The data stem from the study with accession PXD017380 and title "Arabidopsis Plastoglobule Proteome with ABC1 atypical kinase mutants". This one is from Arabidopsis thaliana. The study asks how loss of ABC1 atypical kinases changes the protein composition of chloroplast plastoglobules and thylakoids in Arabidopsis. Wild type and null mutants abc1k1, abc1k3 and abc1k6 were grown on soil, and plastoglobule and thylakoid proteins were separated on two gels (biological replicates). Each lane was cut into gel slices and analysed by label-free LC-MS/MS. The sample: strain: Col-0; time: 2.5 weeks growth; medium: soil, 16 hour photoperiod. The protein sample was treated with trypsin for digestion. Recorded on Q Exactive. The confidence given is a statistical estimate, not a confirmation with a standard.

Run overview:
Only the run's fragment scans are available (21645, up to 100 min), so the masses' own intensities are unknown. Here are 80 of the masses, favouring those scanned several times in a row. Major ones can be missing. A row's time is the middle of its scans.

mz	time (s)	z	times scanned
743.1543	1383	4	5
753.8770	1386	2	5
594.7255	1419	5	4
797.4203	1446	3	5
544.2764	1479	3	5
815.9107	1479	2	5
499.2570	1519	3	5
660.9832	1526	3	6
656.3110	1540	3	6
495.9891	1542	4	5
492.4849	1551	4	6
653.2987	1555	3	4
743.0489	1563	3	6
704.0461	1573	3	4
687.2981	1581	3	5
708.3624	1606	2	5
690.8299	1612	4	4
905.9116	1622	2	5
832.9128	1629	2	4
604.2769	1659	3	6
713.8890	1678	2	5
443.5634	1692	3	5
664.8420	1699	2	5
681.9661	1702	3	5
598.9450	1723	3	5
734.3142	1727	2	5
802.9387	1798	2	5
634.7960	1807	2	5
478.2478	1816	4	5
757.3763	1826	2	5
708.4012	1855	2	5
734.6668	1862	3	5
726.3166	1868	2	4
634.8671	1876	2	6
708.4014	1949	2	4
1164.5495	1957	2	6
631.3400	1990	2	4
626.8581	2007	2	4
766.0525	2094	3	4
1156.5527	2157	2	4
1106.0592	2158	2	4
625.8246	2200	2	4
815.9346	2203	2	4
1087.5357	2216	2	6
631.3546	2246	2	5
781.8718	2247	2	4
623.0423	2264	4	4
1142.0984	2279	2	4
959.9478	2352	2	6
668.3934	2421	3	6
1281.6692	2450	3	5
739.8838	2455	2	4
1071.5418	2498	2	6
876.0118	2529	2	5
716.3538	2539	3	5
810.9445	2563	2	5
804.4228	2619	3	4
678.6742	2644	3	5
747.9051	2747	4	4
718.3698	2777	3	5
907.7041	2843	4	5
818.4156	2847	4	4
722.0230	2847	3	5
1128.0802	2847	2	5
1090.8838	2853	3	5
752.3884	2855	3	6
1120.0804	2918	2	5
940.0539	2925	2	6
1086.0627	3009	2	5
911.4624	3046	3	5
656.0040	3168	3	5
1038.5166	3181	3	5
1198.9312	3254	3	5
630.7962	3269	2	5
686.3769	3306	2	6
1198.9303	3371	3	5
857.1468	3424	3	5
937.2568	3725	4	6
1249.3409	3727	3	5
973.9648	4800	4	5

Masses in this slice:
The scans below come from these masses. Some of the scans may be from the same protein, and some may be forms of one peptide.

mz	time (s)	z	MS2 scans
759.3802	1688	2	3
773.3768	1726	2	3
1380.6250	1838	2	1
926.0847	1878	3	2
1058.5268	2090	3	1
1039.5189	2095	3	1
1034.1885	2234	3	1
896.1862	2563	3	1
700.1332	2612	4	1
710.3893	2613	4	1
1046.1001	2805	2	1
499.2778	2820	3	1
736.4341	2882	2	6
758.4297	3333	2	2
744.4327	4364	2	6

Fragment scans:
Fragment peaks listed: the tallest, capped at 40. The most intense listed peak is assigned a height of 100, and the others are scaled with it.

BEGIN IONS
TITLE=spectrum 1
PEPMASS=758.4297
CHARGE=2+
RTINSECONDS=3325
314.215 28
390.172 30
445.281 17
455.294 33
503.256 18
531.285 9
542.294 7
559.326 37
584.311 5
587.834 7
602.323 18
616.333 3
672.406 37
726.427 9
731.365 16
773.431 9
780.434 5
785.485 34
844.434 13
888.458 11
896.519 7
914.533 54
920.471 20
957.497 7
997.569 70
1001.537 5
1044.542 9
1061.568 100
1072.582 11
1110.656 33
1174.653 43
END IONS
Interpretation: (+27.99)-TVLIM(+15.99)ELINNIAK
P(correct): 70%
Competing matches: T(+27.99)VLIM(+15.99)ELINNIAK [15%]
Localization is not certain.
Source protein: ATP synthase subunit beta, chloroplastic (atpB, P19366)
Peak identities (best match): IM(+15.99)E internal at 390.17; y_4 at 445.28; b_4 at 455.29; LIM(+15.99)E internal at 503.26; y_9++ at 531.29; y_5-NH3 at 542.29; y_5 at 559.33; b_5-H2O at 584.31; y_10++ at 587.83; b_5 at 602.32; y_6 at 672.41; parent-CH4SO++ at 726.43; b_6 at 731.37; y_7 at 785.49; b_7 at 844.43; y_8-H2O at 896.52; y_8 at 914.53; y_9-CH4SO at 997.57; y_9-NH3 at 1044.54; y_9 at 1061.57; y_10-CH4SO at 1110.66; y_10 at 1174.65

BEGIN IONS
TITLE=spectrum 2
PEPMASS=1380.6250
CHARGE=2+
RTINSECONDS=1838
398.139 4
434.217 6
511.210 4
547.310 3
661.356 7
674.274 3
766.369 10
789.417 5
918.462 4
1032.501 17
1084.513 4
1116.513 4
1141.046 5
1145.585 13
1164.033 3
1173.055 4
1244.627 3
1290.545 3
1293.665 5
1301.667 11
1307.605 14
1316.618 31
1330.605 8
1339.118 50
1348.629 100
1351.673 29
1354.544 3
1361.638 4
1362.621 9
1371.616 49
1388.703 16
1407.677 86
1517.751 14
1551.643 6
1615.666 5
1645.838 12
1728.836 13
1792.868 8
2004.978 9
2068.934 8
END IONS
Interpretation: EGNDLYM(+15.99)EM(+15.99)KESGVINEQNLAESK
P(correct): 50%
Competing matches: EGNDLYM(+15.99)EM(+15.99)KESGVINEQNIAESK [50%]
The I/L forms fit the peaks equally well.
Source protein: ATP synthase subunit beta, chloroplastic (atpB, P19366)
Peak identities (best match): y_4 at 434.22; b_5-H2O at 511.21; y_5 at 547.31; y_6 at 661.36; b_6-H2O at 674.27; y_7 at 789.42; y_8 at 918.46; y_9 at 1032.50; y_19-CH4SO++ at 1084.51; y_19++ at 1116.51; y_10 at 1145.59; b_20++ at 1164.03; y_20++ at 1173.06; y_11 at 1244.63; y_12 at 1301.67; y_23-NH3++ at 1307.61; parent-CH4SO++ at 1348.63; b_11-H2O at 1354.54; parent-H2O++ at 1371.62; y_13 at 1388.70; y_14 at 1517.75; b_14 at 1615.67; y_15 at 1645.84; y_16 at 1792.87; y_18 at 2068.93

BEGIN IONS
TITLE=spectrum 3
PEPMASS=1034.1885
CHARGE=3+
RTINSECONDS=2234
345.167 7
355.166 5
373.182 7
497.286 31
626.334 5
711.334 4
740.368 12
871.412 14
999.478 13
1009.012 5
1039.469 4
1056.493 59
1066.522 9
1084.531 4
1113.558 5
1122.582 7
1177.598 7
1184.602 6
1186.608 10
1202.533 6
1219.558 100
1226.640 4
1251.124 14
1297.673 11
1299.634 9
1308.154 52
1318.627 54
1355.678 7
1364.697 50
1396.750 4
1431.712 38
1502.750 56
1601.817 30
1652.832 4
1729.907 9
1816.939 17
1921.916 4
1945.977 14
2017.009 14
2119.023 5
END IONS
Interpretation: ESGVINEQNLAESKVALVYGQMNEPPGAR
P(correct): 50%
Competing matches: ESGVINEQNIAESKVALVYGQMNEPPGAR [50%]
The I/L forms fit the peaks equally well.
Source protein: ATP synthase subunit beta, chloroplastic (atpB, P19366)
Peak identities (best match): b_4-H2O at 355.17; y_5 at 497.29; y_6 at 626.33; b_7-H2O at 711.33; y_7 at 740.37; y_8 at 871.41; y_9 at 999.48; y_19++ at 1009.01; y_10-NH3 at 1039.47; y_10 at 1056.49; b_10-H2O at 1066.52; b_10 at 1084.53; y_21++ at 1122.58; y_22-H2O++ at 1177.60; y_22++ at 1186.61; y_11-NH3 at 1202.53; y_11 at 1219.56; y_23++ at 1251.12; y_24-NH3++ at 1299.63; y_24++ at 1308.15; y_12 at 1318.63; y_25-H2O++ at 1355.68; y_25++ at 1364.70; y_13 at 1431.71; y_14 at 1502.75; y_15 at 1601.82; b_16-NH3 at 1652.83; y_16 at 1729.91; y_17 at 1816.94; y_18 at 1945.98; y_19 at 2017.01

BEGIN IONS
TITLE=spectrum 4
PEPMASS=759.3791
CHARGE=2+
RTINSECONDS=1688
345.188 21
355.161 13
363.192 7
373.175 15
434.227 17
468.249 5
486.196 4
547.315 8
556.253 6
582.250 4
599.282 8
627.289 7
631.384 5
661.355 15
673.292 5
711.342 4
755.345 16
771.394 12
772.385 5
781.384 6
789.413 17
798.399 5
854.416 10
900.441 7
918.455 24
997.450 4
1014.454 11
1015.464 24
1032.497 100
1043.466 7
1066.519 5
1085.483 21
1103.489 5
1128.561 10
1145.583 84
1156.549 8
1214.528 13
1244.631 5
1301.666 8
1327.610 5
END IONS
Interpretation: ESGVINEQNLAESK
P(correct): 50%
Competing matches: ESGVINEQNIAESK [50%]
The I/L forms fit the peaks equally well.
Source protein: ATP synthase subunit beta, chloroplastic (atpB, P19366)
Peak identities (best match): b_4-H2O at 355.16; y_3 at 363.19; b_4 at 373.18; y_4 at 434.23; b_5-H2O at 468.25; NEQN internal at 486.20; y_5 at 547.32; y_6 at 661.36; b_7-H2O at 711.34; y_7-H2O at 771.39; y_7-NH3 at 772.39; y_7 at 789.41; y_8-H2O at 900.44; y_8 at 918.46; y_9-NH3 at 1015.46; y_9 at 1032.50; b_10-H2O at 1066.52; y_10-NH3 at 1128.56; y_10 at 1145.58; y_12 at 1301.67

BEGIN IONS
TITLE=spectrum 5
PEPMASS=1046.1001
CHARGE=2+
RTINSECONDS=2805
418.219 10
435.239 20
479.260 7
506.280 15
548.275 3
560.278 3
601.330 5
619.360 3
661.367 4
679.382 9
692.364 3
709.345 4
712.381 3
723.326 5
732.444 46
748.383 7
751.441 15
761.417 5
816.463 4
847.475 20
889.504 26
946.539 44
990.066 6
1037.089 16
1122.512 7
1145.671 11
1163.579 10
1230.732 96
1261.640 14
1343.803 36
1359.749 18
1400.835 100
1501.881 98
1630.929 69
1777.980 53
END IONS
Interpretation: LSIFETGIK(+57.02)VVDLLAPYR
P(correct): 75%
Source protein: ATP synthase subunit beta, chloroplastic (atpB, P19366), if the peptide is right
Peak identities: y_3-NH3 at 418.22; y_3 at 435.24; y_4 at 506.28; y_5 at 619.36; y_6 at 732.44; b_7 at 748.38; y_13++ at 751.44; y_7 at 847.48; y_15++ at 889.50; y_8 at 946.54; parent-H2O++ at 1037.09; b_10 at 1145.67; y_10 at 1230.73; y_11 at 1343.80; b_12 at 1359.75; y_12 at 1400.84; y_13 at 1501.88; y_14 at 1630.93; y_15 at 1777.98

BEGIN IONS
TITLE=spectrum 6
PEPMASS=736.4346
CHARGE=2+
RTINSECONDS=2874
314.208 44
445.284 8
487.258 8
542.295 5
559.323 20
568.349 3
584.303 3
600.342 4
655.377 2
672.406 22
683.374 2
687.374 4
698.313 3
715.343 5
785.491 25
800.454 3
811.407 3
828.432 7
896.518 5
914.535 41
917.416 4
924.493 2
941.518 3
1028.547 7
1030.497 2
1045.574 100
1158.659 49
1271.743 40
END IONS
Interpretation: TVLIMELINNIAK
P(correct): 99%
Source protein: ATP synthase subunit beta, chloroplastic (atpB, P19366)
Peak identities: b_3 at 314.21; LIME internal at 487.26; y_5-NH3 at 542.30; y_5 at 559.32; y_6-NH3 at 655.38; y_6 at 672.41; b_6 at 687.37; y_7 at 785.49; b_7 at 800.45; y_8-H2O at 896.52; y_8 at 914.54; y_9-NH3 at 1028.55; y_9 at 1045.57; y_10 at 1158.66; y_11 at 1271.74

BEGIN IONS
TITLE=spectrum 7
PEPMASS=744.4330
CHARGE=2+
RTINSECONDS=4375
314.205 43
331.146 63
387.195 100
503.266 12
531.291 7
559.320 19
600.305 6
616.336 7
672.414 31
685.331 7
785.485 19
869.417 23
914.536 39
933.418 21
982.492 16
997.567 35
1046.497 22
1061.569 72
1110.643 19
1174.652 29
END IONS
Relative to scan 6, the neutral mass is about 16.00 Da heavier. Shared peaks include scan 6's b_3, y_5, y_6, y_7 and y_8. Moved by the same mass: scan 6's y_9 to 1061.57, y_10 to 1174.65.
Interpretation: TVLIM(+15.99)ELINNIAK
P(correct): 99%
Source protein: ATP synthase subunit beta, chloroplastic (atpB, P19366)
Peak identities: b_3 at 314.21; y_9++ at 531.29; y_5 at 559.32; y_6 at 672.41; y_7 at 785.49; y_8 at 914.54; y_9-CH4SO at 997.57; y_9 at 1061.57; y_10 at 1174.65

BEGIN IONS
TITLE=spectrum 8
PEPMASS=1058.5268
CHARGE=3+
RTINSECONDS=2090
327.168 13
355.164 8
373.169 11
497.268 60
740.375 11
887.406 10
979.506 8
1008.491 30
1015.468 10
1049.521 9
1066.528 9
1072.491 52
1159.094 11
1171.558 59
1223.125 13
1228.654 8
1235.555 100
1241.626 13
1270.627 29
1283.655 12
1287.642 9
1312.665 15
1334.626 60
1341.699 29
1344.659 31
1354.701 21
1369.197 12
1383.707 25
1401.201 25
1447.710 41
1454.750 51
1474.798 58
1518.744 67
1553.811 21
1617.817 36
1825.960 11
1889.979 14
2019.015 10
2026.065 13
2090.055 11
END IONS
Interpretation: ESGVINEQNLAESK(+57.02)VALVYGQM(+15.99)NEPPGAR
P(correct): 35%
Competing matches: ESGVINEQNIAESK(+57.02)VALVYGQM(+15.99)NEPPGAR [35%]
The I/L forms fit the peaks equally well.
Source protein: ATP synthase subunit beta, chloroplastic (atpB, P19366), if the peptide is right
Peak identities (best match): b_4-H2O at 355.16; b_4 at 373.17; y_7 at 740.38; y_8 at 887.41; y_10-CH4SO at 1008.49; y_9 at 1015.47; b_10-H2O at 1066.53; y_10 at 1072.49; y_21++ at 1159.09; y_11-CH4SO at 1171.56; y_22++ at 1223.13; y_11 at 1235.56; y_12-CH4SO at 1270.63; y_23++ at 1287.64; y_24-CH4SO++ at 1312.67; y_12 at 1334.63; y_24++ at 1344.66; y_13-CH4SO at 1383.71; y_25++ at 1401.20; y_13 at 1447.71; y_14-CH4SO at 1454.75; y_14 at 1518.74; y_15-CH4SO at 1553.81; y_15 at 1617.82; y_17-CH4SO at 1825.96; y_17 at 1889.98; y_18 at 2019.02; y_19 at 2090.06

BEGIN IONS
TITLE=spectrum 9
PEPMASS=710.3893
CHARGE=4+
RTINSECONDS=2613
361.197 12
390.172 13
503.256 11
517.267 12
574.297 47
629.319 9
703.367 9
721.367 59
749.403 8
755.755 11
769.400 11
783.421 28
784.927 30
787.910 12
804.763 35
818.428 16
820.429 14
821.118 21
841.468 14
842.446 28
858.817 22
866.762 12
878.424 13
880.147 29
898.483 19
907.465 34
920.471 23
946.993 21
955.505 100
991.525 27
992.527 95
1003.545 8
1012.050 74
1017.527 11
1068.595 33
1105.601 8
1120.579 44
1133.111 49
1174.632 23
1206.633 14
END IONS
Interpretation: TVLIMELINNIAK(+57.02)AHGGVSVFGGVGER
P(correct): 25%
Source protein: ATP synthase subunit beta, chloroplastic (atpB, P19366), if the peptide is right
Peak identities: y_5 at 517.27; y_6 at 574.30; y_13++ at 629.32; y_7 at 721.37; b_21+++ at 755.76; y_23+++ at 804.76; y_8 at 820.43; y_24+++ at 842.45; y_25+++ at 880.15; y_9 at 907.47; y_12 at 1120.58; b_21++ at 1133.11; y_23++ at 1206.63

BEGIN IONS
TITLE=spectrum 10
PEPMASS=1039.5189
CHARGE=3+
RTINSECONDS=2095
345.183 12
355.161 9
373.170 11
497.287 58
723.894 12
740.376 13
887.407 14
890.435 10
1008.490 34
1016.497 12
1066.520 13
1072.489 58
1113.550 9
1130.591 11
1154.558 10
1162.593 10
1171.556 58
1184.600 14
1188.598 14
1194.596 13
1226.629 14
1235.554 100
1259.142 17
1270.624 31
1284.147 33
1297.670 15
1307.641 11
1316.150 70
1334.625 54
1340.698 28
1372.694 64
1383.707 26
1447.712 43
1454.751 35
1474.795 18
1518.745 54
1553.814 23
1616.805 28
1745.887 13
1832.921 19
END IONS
Interpretation: ESGVINEQNLAESKVALVYGQM(+15.99)NEPPGAR
P(correct): 50%
Competing matches: ESGVINEQNIAESKVALVYGQM(+15.99)NEPPGAR [50%]
The I/L forms fit the peaks equally well.
Source protein: ATP synthase subunit beta, chloroplastic (atpB, P19366)
Peak identities (best match): b_4-H2O at 355.16; b_4 at 373.17; y_5 at 497.29; y_7 at 740.38; y_8 at 887.41; y_19-NH3++ at 1008.49; b_10-H2O at 1066.52; y_10 at 1072.49; y_21++ at 1130.59; y_11-CH4SO at 1171.56; y_22++ at 1194.60; y_11 at 1235.55; y_23++ at 1259.14; y_12-CH4SO at 1270.62; y_24-CH4SO++ at 1284.15; y_24-NH3++ at 1307.64; y_24++ at 1316.15; y_12 at 1334.63; y_25-CH4SO++ at 1340.70; y_25++ at 1372.69; y_13-CH4SO at 1383.71; y_13 at 1447.71; y_14-CH4SO at 1454.75; y_14 at 1518.75; y_15-CH4SO at 1553.81; y_16 at 1745.89; y_17 at 1832.92

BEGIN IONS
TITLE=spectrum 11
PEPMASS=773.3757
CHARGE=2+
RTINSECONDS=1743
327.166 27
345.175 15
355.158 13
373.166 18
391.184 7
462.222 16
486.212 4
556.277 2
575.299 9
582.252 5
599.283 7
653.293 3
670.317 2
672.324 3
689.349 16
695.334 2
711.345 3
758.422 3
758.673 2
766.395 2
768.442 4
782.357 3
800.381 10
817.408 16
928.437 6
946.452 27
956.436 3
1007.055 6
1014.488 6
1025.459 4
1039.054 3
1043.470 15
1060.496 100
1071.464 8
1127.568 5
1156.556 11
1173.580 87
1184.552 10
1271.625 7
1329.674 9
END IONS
Interpretation: ESGVINEQNLAES(+27.99)K
P(correct): 45%
Competing matches: ESGVINEQNIAES(+27.99)K [45%]
The I/L forms fit the peaks equally well.
Source protein: ATP synthase subunit beta, chloroplastic (atpB, P19366)
Peak identities (best match): y_3 at 391.18; y_4 at 462.22; y_6-NH3 at 672.32; y_6 at 689.35; y_7-NH3 at 800.38; y_7 at 817.41; y_8-H2O at 928.44; y_8 at 946.45; y_9-NH3 at 1043.47; y_9 at 1060.50; y_10-NH3 at 1156.56; y_10 at 1173.58; y_12 at 1329.67

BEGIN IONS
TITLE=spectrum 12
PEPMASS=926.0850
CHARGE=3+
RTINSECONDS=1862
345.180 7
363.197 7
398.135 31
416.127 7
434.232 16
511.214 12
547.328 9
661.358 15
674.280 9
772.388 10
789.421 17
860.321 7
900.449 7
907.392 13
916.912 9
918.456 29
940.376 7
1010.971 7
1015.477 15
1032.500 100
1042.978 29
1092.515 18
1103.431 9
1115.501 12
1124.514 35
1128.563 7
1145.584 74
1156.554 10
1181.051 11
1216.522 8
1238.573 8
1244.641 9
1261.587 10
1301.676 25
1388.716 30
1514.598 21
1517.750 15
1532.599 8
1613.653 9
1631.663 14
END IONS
Interpretation: EGNDLYM(+31.99)EM(+15.99)KESGVINEQNLAESK
P(correct): 45%
Competing matches: EGNDLYM(+31.99)EM(+15.99)KESGVINEQNIAESK [45%]
The I/L forms fit the peaks equally well.
Source protein: ATP synthase subunit beta, chloroplastic (atpB, P19366)
Peak identities (best match): y_3-H2O at 345.18; b_4-H2O at 398.14; y_4 at 434.23; b_5-H2O at 511.21; y_6 at 661.36; b_6-H2O at 674.28; y_7-NH3 at 772.39; y_7 at 789.42; y_8-H2O at 900.45; y_8 at 918.46; y_9-NH3 at 1015.48; y_9 at 1032.50; y_18++ at 1042.98; y_19-CH4SO++ at 1092.52; y_19-H2O++ at 1115.50; y_19++ at 1124.51; y_10-NH3 at 1128.56; y_10 at 1145.58; y_20++ at 1181.05; y_21++ at 1238.57; y_11 at 1244.64; y_12 at 1301.68; y_13 at 1388.72; b_13-H2O at 1514.60; y_14 at 1517.75; b_13 at 1532.60; b_14-H2O at 1613.65; b_14 at 1631.66

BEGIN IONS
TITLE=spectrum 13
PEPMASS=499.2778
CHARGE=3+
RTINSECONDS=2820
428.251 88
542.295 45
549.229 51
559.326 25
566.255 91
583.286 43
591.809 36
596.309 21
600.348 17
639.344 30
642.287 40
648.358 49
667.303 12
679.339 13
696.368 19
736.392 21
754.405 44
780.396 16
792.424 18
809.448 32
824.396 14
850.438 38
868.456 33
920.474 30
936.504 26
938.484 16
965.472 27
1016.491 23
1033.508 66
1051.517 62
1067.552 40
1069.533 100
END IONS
Interpretation: no peptide assigned

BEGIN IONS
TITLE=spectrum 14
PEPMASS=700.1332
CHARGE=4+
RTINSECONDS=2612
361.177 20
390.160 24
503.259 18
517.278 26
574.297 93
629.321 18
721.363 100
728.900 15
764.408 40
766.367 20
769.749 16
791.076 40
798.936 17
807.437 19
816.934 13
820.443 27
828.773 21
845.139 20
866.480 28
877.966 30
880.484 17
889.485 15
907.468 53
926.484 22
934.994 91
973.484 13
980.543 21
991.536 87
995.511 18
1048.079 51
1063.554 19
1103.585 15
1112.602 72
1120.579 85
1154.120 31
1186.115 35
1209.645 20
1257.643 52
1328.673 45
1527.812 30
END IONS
Interpretation: TVLIM(+15.99)ELINNIAKAHGGVSVFGGVGER
P(correct): 99%
Source protein: ATP synthase subunit beta, chloroplastic (atpB, P19366)
Peak identities: y_3 at 361.18; LIM(+15.99)E internal at 503.26; y_5 at 517.28; y_6 at 574.30; y_13++ at 629.32; y_7 at 721.36; y_15++ at 728.90; y_16++ at 764.41; y_23+++ at 791.08; y_8 at 820.44; y_24+++ at 828.77; y_25+++ at 866.48; y_18++ at 877.97; y_9 at 907.47; y_19-NH3++ at 926.48; y_19++ at 934.99; b_19-H2O++ at 980.54; y_20++ at 991.54; y_21++ at 1048.08; y_11 at 1063.55; b_21++ at 1112.60; y_12 at 1120.58; y_23-CH4SO++ at 1154.12; y_23++ at 1186.12; y_13 at 1257.64; y_14 at 1328.67; y_16 at 1527.81

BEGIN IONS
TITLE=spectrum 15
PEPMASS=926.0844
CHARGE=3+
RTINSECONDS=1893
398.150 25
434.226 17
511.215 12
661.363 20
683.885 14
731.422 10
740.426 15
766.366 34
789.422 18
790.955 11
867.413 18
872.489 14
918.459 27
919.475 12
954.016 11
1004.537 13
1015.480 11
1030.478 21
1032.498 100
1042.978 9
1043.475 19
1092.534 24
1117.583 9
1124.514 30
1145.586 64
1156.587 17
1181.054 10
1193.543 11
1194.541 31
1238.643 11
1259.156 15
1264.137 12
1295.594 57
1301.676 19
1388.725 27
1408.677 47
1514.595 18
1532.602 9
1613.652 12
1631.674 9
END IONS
Interpretation: EGNDLYM(+15.99)EM(+31.99)KESGVINEQNLAESK
P(correct): 45%
Competing matches: EGNDLYM(+15.99)EM(+31.99)KESGVINEQNIAESK [45%]
The I/L forms fit the peaks equally well.
Source protein: ATP synthase subunit beta, chloroplastic (atpB, P19366)
Peak identities (best match): y_4 at 434.23; b_5-H2O at 511.22; y_6 at 661.36; y_7 at 789.42; y_8 at 918.46; y_9-NH3 at 1015.48; y_9 at 1032.50; y_18++ at 1042.98; y_18++ isotope at 1043.48; y_19++ at 1124.51; y_10 at 1145.59; y_20++ at 1181.05; y_22++ at 1295.59; y_12 at 1301.68; y_13 at 1388.73; b_13-H2O at 1514.60; b_13 at 1532.60; b_14-H2O at 1613.65; b_14 at 1631.67

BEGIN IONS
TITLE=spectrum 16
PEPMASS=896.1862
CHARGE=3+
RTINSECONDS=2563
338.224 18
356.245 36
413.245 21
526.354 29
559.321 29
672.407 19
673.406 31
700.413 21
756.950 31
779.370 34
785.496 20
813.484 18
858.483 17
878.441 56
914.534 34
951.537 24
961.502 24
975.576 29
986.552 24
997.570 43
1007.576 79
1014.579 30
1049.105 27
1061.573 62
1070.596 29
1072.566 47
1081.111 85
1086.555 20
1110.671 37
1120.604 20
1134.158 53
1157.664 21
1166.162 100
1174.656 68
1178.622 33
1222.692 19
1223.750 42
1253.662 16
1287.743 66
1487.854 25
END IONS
Against scan 7, the neutral mass is about 1198.69 Da heavier. The peaks in common include that scan's y_5, y_6, y_7, y_8, y_9 and y_10.
Interpretation: GGKIGLFGGAGVGKTVLIM(+15.99)ELINNIAK
P(correct): 99%
Source protein: ATP synthase subunit beta, chloroplastic (atpB, P19366)
Peak identities: b_4-H2O at 338.22; y_5 at 559.32; y_6 at 672.41; b_7 at 673.41; b_16++ at 700.41; b_17++ at 756.95; y_7 at 785.50; b_18++ at 813.48; b_10 at 858.48; y_8 at 914.53; b_20++ at 951.54; y_20-CH4SO++ at 975.58; y_9-CH4SO at 997.57; y_20++ at 1007.58; b_12 at 1014.58; y_21-CH4SO++ at 1049.11; y_9 at 1061.57; y_21++ at 1081.11; y_23-CH4SO++ at 1134.16; y_23-NH3++ at 1157.66; y_23++ at 1166.16; y_10 at 1174.66; y_24++ at 1222.69; y_11 at 1287.74; y_13 at 1487.85

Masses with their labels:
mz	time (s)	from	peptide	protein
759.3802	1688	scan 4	ESGVINEQNLAESK (I or L uncertain)	atpB
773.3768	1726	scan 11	ESGVINEQNLAES(+27.99)K (I or L uncertain)	atpB
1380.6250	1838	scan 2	EGNDLYM(+15.99)EM(+15.99)KESGVINEQNLAESK (I or L uncertain)	atpB
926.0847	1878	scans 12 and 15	EGNDLYM(+31.99)EM(+15.99)KESGVINEQNLAESK (I or L uncertain)	atpB
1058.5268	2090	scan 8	ESGVINEQNLAESK(+57.02)VALVYGQM(+15.99)NEPPGAR (only a guess)	atpB, if the peptide is right
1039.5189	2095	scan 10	ESGVINEQNLAESKVALVYGQM(+15.99)NEPPGAR (I or L uncertain)	atpB
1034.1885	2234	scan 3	ESGVINEQNLAESKVALVYGQMNEPPGAR (I or L uncertain)	atpB
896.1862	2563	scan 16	GGKIGLFGGAGVGKTVLIM(+15.99)ELINNIAK	atpB
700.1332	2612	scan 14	TVLIM(+15.99)ELINNIAKAHGGVSVFGGVGER	atpB
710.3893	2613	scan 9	TVLIMELINNIAK(+57.02)AHGGVSVFGGVGER (only a guess)	atpB, if the peptide is right
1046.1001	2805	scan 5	LSIFETGIK(+57.02)VVDLLAPYR (uncertain)	atpB, if the peptide is right
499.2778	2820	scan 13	unassigned	-
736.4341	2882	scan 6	TVLIMELINNIAK	atpB
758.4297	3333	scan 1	(+27.99)-TVLIM(+15.99)ELINNIAK (site uncertain)	atpB
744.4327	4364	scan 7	TVLIM(+15.99)ELINNIAK	atpB

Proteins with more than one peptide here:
- Scans 1, 2, 3, 4, 6, 7, 10, 11, 12, 14, 15 and 16: 6 peptides of ATP synthase subunit beta, chloroplastic (atpB, P19366). These scans cover residues 165-205 and 208-246 of its 498 residues. Scans 5, 8 and 9 may belong here too.